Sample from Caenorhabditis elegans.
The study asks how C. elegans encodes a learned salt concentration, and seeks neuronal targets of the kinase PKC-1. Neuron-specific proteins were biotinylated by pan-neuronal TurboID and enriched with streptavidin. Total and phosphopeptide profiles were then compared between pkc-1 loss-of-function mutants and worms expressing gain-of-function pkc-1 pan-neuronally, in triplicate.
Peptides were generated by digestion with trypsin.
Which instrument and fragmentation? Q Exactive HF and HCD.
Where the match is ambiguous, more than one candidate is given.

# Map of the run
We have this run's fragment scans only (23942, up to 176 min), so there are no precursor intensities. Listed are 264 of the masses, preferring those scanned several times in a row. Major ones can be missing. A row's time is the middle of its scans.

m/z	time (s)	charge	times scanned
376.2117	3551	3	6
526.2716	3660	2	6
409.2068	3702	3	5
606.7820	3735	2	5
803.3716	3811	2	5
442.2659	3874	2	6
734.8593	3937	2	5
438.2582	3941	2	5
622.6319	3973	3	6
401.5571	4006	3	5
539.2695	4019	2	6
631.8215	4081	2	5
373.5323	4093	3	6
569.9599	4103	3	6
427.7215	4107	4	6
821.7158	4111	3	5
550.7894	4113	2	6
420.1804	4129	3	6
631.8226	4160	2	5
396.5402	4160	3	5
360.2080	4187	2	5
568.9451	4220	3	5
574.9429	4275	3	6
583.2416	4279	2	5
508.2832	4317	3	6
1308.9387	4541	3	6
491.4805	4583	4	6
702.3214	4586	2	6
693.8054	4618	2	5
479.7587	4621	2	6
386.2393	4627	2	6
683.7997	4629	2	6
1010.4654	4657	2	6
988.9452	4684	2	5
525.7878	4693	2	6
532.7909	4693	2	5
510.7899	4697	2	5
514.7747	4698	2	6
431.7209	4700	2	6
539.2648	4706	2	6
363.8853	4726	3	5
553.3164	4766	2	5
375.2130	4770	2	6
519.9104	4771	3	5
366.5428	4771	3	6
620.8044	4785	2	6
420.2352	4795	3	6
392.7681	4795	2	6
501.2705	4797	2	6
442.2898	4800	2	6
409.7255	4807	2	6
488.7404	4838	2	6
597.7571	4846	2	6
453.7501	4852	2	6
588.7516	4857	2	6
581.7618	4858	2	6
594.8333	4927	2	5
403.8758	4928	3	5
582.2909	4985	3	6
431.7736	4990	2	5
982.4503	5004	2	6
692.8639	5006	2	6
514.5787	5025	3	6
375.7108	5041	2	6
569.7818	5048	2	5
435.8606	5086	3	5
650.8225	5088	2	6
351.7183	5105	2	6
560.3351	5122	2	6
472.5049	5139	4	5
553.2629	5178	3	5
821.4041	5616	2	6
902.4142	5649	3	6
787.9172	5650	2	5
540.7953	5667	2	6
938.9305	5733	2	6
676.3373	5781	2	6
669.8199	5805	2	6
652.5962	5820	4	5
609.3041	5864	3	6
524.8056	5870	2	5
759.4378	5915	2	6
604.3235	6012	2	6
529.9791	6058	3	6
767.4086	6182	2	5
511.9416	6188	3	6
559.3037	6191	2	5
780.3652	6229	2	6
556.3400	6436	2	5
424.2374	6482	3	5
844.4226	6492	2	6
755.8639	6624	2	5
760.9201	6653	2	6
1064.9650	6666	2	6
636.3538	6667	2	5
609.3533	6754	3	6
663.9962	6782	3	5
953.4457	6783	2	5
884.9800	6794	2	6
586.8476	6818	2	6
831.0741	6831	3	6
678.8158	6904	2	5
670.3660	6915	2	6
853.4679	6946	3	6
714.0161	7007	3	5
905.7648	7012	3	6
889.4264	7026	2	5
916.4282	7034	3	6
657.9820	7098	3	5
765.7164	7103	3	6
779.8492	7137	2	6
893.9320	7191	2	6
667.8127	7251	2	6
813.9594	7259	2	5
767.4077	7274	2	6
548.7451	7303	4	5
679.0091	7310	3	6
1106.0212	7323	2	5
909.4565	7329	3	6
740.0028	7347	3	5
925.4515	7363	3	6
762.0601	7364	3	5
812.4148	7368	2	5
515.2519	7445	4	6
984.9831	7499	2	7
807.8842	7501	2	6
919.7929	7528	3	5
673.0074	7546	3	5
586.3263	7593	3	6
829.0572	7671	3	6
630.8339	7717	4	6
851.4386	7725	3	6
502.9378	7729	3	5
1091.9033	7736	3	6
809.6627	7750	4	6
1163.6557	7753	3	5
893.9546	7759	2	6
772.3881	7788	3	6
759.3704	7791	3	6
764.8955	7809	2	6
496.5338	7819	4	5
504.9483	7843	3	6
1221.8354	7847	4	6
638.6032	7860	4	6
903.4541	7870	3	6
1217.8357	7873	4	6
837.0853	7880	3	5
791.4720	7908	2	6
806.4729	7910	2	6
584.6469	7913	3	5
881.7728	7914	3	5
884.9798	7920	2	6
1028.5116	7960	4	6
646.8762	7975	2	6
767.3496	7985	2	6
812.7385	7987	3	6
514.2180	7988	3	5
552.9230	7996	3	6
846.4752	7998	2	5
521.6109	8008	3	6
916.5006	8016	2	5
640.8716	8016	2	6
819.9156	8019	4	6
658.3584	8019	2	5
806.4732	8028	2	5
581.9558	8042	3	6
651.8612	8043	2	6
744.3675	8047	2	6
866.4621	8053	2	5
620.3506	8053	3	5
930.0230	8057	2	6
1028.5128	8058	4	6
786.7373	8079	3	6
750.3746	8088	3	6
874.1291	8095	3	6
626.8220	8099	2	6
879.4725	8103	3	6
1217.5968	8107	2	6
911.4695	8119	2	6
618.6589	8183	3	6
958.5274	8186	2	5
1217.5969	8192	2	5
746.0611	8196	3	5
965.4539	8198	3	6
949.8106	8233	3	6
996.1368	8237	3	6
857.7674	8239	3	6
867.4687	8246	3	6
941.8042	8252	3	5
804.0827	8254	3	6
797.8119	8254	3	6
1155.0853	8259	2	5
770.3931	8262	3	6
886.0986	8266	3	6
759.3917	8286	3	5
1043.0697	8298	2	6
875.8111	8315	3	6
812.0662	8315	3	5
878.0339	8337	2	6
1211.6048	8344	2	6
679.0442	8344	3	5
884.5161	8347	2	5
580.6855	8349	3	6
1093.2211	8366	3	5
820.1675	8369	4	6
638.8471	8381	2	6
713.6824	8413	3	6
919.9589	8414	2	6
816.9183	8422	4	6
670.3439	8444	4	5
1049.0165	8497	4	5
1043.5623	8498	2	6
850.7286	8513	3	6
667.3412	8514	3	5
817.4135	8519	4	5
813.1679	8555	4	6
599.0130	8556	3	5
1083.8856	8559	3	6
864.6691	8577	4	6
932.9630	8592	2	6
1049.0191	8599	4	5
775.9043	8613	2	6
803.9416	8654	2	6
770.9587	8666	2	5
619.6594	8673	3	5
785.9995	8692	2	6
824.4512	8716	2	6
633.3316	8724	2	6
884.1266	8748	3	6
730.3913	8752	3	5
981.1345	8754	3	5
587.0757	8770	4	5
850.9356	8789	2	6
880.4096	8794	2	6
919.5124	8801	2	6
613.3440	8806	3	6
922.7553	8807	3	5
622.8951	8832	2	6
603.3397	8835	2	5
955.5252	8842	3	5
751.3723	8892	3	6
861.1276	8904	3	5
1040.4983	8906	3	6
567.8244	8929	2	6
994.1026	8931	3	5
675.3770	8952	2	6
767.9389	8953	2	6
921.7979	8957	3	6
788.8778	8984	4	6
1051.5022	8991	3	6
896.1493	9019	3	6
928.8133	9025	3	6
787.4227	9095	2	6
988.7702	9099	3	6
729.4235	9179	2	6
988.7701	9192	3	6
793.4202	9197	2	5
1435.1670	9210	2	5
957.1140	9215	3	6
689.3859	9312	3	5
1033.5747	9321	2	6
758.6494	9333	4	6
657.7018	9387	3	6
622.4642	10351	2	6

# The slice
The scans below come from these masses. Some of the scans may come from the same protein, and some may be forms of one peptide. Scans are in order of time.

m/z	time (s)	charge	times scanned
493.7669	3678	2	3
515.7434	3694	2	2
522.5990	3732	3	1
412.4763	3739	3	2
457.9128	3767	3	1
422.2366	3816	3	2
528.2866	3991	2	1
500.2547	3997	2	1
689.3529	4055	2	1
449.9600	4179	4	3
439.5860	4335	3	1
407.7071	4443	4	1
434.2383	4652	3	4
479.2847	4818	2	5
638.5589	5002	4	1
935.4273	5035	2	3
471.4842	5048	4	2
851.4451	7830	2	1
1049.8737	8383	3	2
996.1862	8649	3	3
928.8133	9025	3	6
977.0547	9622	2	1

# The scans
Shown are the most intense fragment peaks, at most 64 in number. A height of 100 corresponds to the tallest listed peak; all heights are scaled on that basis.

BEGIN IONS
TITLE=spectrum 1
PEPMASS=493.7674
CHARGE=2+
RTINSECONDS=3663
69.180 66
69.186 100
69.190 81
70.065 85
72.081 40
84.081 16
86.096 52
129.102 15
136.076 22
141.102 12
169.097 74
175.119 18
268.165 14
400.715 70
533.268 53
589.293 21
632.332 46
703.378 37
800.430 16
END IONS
First choice: VSPAVADATR
Match probability: 99%
Alternatives: none
From: Triosephosphate isomerase (tpi-1, Q10657)
Peak identities: 70.07 immonium P, 169.10 b2-H2O, 400.72 y8 2+, 533.27 y5, 632.33 y6, 72.08 immonium V, 703.38 y7, 175.12 y1, 800.43 y8, 268.17 int. PAV

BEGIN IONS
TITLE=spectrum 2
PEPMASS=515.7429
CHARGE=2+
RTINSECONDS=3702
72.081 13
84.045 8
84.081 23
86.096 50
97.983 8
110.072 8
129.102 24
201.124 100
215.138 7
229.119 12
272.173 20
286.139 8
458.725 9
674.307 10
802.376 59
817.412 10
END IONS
First choice: DIGADSAEPR
Match probability: 90%
Alternatives: none
From: ABC transporter domain-containing protein (abcf-1, Q19554)
Peak identities: 201.12 a2, 802.38 y8, 86.10 immonium L/I, 272.17 y2, 229.12 b2, 674.31 y6, 84.05 immonium E-H2O, 286.14 b3

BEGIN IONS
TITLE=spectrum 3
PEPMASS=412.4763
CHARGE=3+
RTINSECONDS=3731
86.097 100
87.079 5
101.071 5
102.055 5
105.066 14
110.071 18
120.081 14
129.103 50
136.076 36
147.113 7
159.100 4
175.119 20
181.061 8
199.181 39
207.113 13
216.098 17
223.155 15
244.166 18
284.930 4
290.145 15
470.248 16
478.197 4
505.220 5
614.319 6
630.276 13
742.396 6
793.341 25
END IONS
First choice: not identified

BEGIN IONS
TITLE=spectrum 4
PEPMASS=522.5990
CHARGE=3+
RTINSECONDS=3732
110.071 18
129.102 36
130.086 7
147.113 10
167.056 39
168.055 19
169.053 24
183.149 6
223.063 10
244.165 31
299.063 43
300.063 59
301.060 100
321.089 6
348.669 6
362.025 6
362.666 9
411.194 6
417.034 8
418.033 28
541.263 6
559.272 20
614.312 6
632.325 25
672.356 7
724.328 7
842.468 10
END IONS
First choice: KAHEEEPIEQVEK
Match probability: 90%
Alternatives: none
From: 26S rRNA (cytosine-C(5))-methyltransferase nsun-1 (nsun-1, Q9TYV5)
Peak identities: 129.10 y1-H2O, 632.33 y5, 110.07 immonium H, 147.11 y1, 842.47 y7, 362.67 b6 2+, 130.09 y1-NH3, 724.33 b6, 411.19 b7 2+, 614.31 y5-H2O

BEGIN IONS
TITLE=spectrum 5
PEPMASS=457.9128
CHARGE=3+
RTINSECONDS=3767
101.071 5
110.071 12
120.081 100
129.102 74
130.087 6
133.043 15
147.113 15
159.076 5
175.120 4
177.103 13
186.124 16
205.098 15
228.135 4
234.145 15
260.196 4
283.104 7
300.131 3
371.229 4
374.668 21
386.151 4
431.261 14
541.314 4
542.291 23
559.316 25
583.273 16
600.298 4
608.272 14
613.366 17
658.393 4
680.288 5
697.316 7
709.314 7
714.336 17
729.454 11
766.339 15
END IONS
First choice: KLEDNNVQGNLK
Match probability: 99%
Alternatives: none
From: Folate-like transporter 2 (folt-2, O45166)
Peak identities: 129.10 y1-H2O, 559.32 y5, 542.29 y5-NH3, 714.34 b6, 583.27 b5-NH3, 147.11 y1, 431.26 y4, 697.32 b6-NH3, 130.09 y1-NH3, 101.07 immonium Q, 658.39 y6, 600.30 b5, 260.20 y2, 371.23 b3, 300.13 int. QGN

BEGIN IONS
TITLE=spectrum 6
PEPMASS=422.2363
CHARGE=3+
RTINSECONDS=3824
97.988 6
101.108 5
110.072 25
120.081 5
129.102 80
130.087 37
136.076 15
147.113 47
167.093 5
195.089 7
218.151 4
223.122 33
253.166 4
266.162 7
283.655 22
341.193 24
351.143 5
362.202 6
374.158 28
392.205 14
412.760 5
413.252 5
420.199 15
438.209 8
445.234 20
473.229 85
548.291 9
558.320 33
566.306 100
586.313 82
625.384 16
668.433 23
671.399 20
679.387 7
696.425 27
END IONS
First choice: RGC[Carbamidomethyl]VLLPQGHK
Match probability: 99%
Alternatives: none
From: Elongation factor Tu, mitochondrial (tufm-1, G5ECM6)
Peak identities: 566.31 y5, 473.23 b4, 586.31 b5, 129.10 y1-H2O, 147.11 y1, 130.09 y1-NH3, 558.32 a5, 374.16 b3, 110.07 immonium H, 341.19 y3, 283.66 y5 2+, 445.23 a4, 420.20 int. PQGH, 195.09 int. GH, 679.39 y6, 266.16 y2-H2O, 101.11 immonium K, 167.09 int. GH-CO

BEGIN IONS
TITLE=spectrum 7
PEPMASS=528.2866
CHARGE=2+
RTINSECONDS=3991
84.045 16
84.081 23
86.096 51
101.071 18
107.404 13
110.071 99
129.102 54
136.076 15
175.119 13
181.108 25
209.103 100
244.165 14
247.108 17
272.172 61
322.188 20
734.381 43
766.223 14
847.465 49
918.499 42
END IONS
First choice: HAIYAVEPR
Match probability: 99%
Alternatives: none
From: Eukaryotic translation initiation factor 4E-2 (ife-2, Q21693)
Peak identities: 209.10 b2, 110.07 immonium H, 272.17 y2, 86.10 immonium L/I, 847.47 y7, 734.38 y6, 918.50 y8, 181.11 a2, 322.19 b3, 84.05 immonium E-H2O, 136.08 immonium Y, 175.12 y1

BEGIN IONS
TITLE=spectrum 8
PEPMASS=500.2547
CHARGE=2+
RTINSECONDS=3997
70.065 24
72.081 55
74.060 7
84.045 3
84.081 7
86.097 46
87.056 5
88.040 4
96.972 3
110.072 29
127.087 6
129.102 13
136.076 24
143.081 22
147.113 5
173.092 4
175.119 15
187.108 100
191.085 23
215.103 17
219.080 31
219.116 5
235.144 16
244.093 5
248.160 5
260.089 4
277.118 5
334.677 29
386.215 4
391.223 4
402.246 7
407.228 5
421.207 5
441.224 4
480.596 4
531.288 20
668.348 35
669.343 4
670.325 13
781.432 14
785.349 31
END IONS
First choice: SMIHELNR
Match probability: 99%
Alternatives: none
From: Translocon Sec61/SecY plug domain-containing protein (sec-61.a, O18239)
Peak identities: 86.10 immonium L/I, 668.35 y5, 219.08 b2, 334.68 y5 2+, 110.07 immonium H, 191.09 a2, 531.29 y4, 175.12 y1, 781.43 y6, 402.25 y3, 87.06 immonium N, 391.22 y6 2+, 84.05 immonium E-H2O

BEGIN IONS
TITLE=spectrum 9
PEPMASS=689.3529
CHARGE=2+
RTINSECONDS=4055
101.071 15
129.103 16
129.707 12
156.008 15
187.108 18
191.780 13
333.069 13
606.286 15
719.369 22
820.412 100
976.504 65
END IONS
First choice: VSSQGVTLTDNTR
Match probability: 90%
Alternatives: none
From: Tensin homolog (tns-1, H2L045)
Peak identities: 820.41 y7, 976.50 y9, 719.37 y6, 187.11 b2, 606.29 y5, 101.07 immonium Q

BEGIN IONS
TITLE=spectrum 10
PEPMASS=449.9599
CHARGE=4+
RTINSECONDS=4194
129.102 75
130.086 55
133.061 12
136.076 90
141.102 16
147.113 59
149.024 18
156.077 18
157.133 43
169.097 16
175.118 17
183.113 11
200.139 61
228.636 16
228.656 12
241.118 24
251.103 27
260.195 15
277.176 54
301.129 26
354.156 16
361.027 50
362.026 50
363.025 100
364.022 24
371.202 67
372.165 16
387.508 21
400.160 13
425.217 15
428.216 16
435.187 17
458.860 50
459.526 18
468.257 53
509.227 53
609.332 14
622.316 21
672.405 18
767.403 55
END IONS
First choice: HYAHIDC[Carbamidomethyl]PGHADYIK
Match probability: 99%
Alternatives: none
From: Elongation factor Tu, mitochondrial (tufm-1, G5ECM6)
Peak identities: 136.08 immonium Y, 129.10 y1-H2O, 147.11 y1, 130.09 y1-NH3, 509.23 b4, 458.86 b12 3+, 301.13 b2, 622.32 b5, 354.16 b3-H2O, 372.17 b3, 260.20 y2, 609.33 y5

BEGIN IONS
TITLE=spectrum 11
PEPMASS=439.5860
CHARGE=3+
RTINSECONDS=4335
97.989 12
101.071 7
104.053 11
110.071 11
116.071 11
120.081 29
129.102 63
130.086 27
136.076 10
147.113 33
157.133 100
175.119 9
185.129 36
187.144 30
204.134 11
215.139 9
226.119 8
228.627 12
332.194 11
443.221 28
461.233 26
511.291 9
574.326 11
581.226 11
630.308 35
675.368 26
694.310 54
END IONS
First choice: KLAESITIEQGK
Match probability: 99%
Alternatives: none
From: Probable methylmalonate-semialdehyde/malonate-semialdehyde dehydrogenase [acylating], mitochondrial (alh-8, P52713)
Peak identities: 129.10 y1-H2O, 147.11 y1, 443.22 y4-H2O, 130.09 y1-NH3, 675.37 y6, 461.23 y4, 204.13 y2, 332.19 y3, 574.33 y5, 511.29 b5-H2O, 101.07 immonium Q

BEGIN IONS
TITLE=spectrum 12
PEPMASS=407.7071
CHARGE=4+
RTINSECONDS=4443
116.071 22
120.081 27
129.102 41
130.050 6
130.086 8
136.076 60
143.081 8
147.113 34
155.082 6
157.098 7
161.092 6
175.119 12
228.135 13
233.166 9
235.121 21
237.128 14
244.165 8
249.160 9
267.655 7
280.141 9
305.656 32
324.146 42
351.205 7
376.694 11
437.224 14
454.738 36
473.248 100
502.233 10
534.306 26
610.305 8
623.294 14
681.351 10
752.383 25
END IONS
First choice: WHIGEPGVAAHPNSR
Match probability: 99%
Alternatives: none
From: Phosphoenolpyruvate carboxykinase [GTP] (pck-2, O02286)
Peak identities: 473.25 y4, 324.15 b2, 129.10 int. GV-CO, 454.74 y9 2+, 305.66 y5 2+, 752.38 y7, 235.12 int. HP, 437.22 b3, 237.13 y4 2+, 623.29 b5, 228.14 int. GVA, 175.12 y1, 376.69 y7 2+, 681.35 y6, 280.14 int. AAH, 143.08 int. AA, 610.31 y5, 157.10 int. GV, 155.08 int. PG

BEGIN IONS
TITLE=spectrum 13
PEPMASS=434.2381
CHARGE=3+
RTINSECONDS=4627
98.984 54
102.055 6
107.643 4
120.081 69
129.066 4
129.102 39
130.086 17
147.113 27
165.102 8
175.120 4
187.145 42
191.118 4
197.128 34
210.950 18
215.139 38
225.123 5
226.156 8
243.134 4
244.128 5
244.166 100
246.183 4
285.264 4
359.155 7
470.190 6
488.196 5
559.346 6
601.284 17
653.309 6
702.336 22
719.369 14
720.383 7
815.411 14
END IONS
First choice: unknown

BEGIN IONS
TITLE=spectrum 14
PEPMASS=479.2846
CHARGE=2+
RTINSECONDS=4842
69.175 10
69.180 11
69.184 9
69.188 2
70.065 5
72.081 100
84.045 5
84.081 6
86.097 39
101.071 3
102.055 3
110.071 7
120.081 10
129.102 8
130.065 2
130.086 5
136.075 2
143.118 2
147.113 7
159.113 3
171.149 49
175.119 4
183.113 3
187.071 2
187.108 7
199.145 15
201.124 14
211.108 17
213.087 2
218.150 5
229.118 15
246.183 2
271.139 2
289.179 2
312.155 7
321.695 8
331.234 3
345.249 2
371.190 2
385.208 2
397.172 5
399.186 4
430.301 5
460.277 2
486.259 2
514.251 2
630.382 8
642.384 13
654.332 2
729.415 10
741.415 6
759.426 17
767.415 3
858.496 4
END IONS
First choice: VVEGLDVVK
Match probability: 99%
Alternatives: none
From: Peptidyl-prolyl cis-trans isomerase 3 (cyn-3, P52011)
Peak identities: 72.08 immonium V, 171.15 a2, 86.10 immonium L/I, 211.11 int. VE-H2O, 759.43 y7, 229.12 int. VE, 199.15 b2, 201.12 int. VE-CO, 129.10 y1-H2O, 630.38 y6, 147.11 y1, 84.08 immonium K-NH3, 741.42 y7-H2O, 84.05 immonium E-H2O, 130.09 y1-NH3, 858.50 y8, 102.06 immonium E, 187.07 int. EG, 246.18 y2, 385.21 b4, 345.25 y3, 460.28 y4

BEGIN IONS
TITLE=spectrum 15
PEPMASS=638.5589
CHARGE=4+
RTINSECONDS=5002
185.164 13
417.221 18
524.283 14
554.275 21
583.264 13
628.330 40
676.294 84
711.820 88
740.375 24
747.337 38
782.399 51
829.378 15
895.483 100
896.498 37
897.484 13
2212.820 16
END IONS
First choice: KGDEVVPGLYAAGEC[Carbamidomethyl]GAHSVHGANR
Match probability: 90%
Alternatives: none
From: Succinate dehydrogenase [ubiquinone] flavoprotein subunit, mitochondrial (sdha-1, Q09508)
Peak identities: 895.48 b9, 711.82 y14 2+, 676.29 y13 2+, 782.40 b8, 628.33 b6, 747.34 y15 2+, 740.38 y7, 554.28 y5, 417.22 y4, 829.38 b17-NH3 2+, 583.26 y11 2+

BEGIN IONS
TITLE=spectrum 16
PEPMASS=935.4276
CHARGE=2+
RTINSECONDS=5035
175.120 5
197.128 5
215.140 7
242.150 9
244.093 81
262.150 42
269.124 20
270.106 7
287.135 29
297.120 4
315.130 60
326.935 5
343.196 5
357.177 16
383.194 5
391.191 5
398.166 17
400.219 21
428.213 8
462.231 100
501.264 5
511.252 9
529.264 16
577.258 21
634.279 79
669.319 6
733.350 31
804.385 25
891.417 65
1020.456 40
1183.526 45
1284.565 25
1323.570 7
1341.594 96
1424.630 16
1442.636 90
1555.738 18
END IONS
First choice: unknown

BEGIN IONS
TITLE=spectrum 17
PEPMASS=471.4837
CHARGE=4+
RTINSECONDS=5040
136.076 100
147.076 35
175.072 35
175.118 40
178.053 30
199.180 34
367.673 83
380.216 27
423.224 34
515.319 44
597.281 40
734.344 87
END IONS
First choice: SSVKENEYLVHC[Carbamidomethyl]YVR
Match probability: 90%
Alternatives: none
From: YKT6 (Yeast v-SNARE) homolog (ykt-6, Q9TXZ9)
Peak identities: 136.08 immonium Y, 734.34 y5, 367.67 y5 2+, 597.28 y4, 175.12 y1, 175.07 b2, 147.08 a2

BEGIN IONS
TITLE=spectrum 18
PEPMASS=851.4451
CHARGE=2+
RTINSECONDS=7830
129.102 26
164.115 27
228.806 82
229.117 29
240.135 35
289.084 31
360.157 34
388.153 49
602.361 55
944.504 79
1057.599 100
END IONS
First choice: [Acetyl]-MDVEKLNLDNIISR
Match probability: 90%
Alternatives: none
From: Serine/threonine-protein phosphatase PP1-beta (gsp-2, P48727)
Peak identities: 1057.60 y9, 602.36 y5, 388.15 b3, 360.16 a3, 289.08 b2, 229.12 int. VE

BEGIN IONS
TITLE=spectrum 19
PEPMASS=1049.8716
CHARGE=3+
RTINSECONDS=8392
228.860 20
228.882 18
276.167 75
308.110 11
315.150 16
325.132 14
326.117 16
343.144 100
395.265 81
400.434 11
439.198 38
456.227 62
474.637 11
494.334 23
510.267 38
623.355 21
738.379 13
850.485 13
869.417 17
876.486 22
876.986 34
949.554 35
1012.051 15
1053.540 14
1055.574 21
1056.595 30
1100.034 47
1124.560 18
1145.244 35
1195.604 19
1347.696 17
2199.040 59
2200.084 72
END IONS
First choice: NPMLPLIAVPTTAGTGSETTAAAIMDLPEHK
Match probability: 90%
Alternatives: none
From: Hydroxyacid-oxoacid transhydrogenase, mitochondrial (hphd-1, Q9U2M4)
Peak identities: 343.14 b3, 395.27 int. PLIA, 456.23 b4, 1100.03 y22 2+, 439.20 b4-NH3, 510.27 y4, 949.55 b9, 494.33 int. PLIAV, 623.36 y5, 1195.60 y11, 869.42 y7, 315.15 a3, 326.12 b3-NH3, 325.13 b3-H2O, 1053.54 y9, 850.49 b8, 738.38 y6

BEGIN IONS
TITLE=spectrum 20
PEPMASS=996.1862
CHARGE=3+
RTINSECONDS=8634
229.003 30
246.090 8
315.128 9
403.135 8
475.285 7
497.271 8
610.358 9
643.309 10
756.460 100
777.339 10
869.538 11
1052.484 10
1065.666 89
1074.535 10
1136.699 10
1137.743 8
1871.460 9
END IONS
First choice: ENYEQIAGFVQGTVAENAPVIPISAQLK
Match probability: 60%
Alternatives: none
From: protein-synthesizing GTPase (eif-2gamma, Q95XR0), if the peptide is right
Peak identities: 756.46 y7, 1065.67 y10, 869.54 y8, 1136.70 y11, 777.34 b6, 315.13 int. AEN, 610.36 int. PISAQL, 497.27 int. PISAQ

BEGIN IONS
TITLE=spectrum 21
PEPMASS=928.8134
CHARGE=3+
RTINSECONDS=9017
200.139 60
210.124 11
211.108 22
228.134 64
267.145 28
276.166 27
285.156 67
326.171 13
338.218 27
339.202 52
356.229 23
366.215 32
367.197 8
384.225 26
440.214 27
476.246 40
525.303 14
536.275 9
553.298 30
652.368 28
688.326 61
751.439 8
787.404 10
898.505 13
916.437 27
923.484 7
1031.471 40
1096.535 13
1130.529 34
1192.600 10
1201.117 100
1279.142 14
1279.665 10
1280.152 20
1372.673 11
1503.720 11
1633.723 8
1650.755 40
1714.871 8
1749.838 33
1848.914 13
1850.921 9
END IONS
First choice: QVGVPLDNIVVFMNKVDEVPDAETR
Match probability: 99%
Alternatives: none
From: Elongation factor Tu, mitochondrial (tufm-1, G5ECM6)
Peak identities: 1201.12 y21 2+, 285.16 b3, 228.13 b2, 688.33 y6, 200.14 a2, 476.25 y4, 1031.47 y9, 1130.53 y10, 1749.84 y15, 366.22 b4-H2O, 553.30 int. PLDNI, 652.37 int. PLDNIV, 267.15 b3-H2O, 440.21 int. PLDN, 276.17 y2, 916.44 y8, 384.23 b4, 356.23 a4, 211.11 b2-NH3, 1279.14 y23 2+, 1848.91 y16, 326.17 int. PLD, 1503.72 y13, 1372.67 y12, 210.12 b2-H2O, 1192.60 y21-NH3 2+, 787.40 y7, 367.20 b4-NH3

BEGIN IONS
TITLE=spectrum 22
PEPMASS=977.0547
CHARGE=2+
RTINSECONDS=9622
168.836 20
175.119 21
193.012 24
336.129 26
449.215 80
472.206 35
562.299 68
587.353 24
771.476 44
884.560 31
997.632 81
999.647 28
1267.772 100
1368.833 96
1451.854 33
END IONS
First choice: LDENLTGNVLLLAGELIR
Match probability: 90%
Alternatives: none
From: HEAT repeat-containing protein 1 homolog (toe-1, Q23495)
Peak identities: 1267.77 y12, 1368.83 y13, 997.63 y9, 771.48 y7, 472.21 b4, 884.56 y8, 587.35 y5, 175.12 y1

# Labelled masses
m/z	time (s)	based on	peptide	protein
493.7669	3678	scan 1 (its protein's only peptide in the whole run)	VSPAVADATR	tpi-1 (rests on one peptide)
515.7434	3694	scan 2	DIGADSAEPR	abcf-1
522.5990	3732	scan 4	KAHEEEPIEQVEK	nsun-1
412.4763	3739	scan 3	unknown	-
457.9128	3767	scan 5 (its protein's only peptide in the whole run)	KLEDNNVQGNLK	folt-2 (rests on one peptide)
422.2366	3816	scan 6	RGC[Carbamidomethyl]VLLPQGHK	tufm-1
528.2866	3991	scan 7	HAIYAVEPR	ife-2
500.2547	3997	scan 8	SMIHELNR	sec-61.a
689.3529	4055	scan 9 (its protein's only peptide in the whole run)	VSSQGVTLTDNTR	tns-1 (rests on one peptide)
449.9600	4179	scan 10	HYAHIDC[Carbamidomethyl]PGHADYIK	tufm-1
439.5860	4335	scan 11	KLAESITIEQGK	alh-8
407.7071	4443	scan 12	WHIGEPGVAAHPNSR	pck-2
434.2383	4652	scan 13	unknown	-
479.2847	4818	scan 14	VVEGLDVVK	cyn-3
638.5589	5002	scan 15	KGDEVVPGLYAAGEC[Carbamidomethyl]GAHSVHGANR	sdha-1
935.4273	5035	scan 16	unknown	-
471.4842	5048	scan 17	SSVKENEYLVHC[Carbamidomethyl]YVR	ykt-6
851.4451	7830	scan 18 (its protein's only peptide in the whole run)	[Acetyl]-MDVEKLNLDNIISR	gsp-2 (rests on one peptide)
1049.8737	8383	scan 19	NPMLPLIAVPTTAGTGSETTAAAIMDLPEHK	hphd-1
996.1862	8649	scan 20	ENYEQIAGFVQGTVAENAPVIPISAQLK (uncertain)	eif-2gamma, if the peptide is right
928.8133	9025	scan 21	QVGVPLDNIVVFMNKVDEVPDAETR	tufm-1
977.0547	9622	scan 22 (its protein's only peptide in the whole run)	LDENLTGNVLLLAGELIR	toe-1 (rests on one peptide)

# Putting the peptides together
- Scans 6, 10 and 21: 3 peptides of Elongation factor Tu, mitochondrial (tufm-1, G5ECM6). These scans cover residues 114-128, 163-187 and 334-344 of its 496 residues.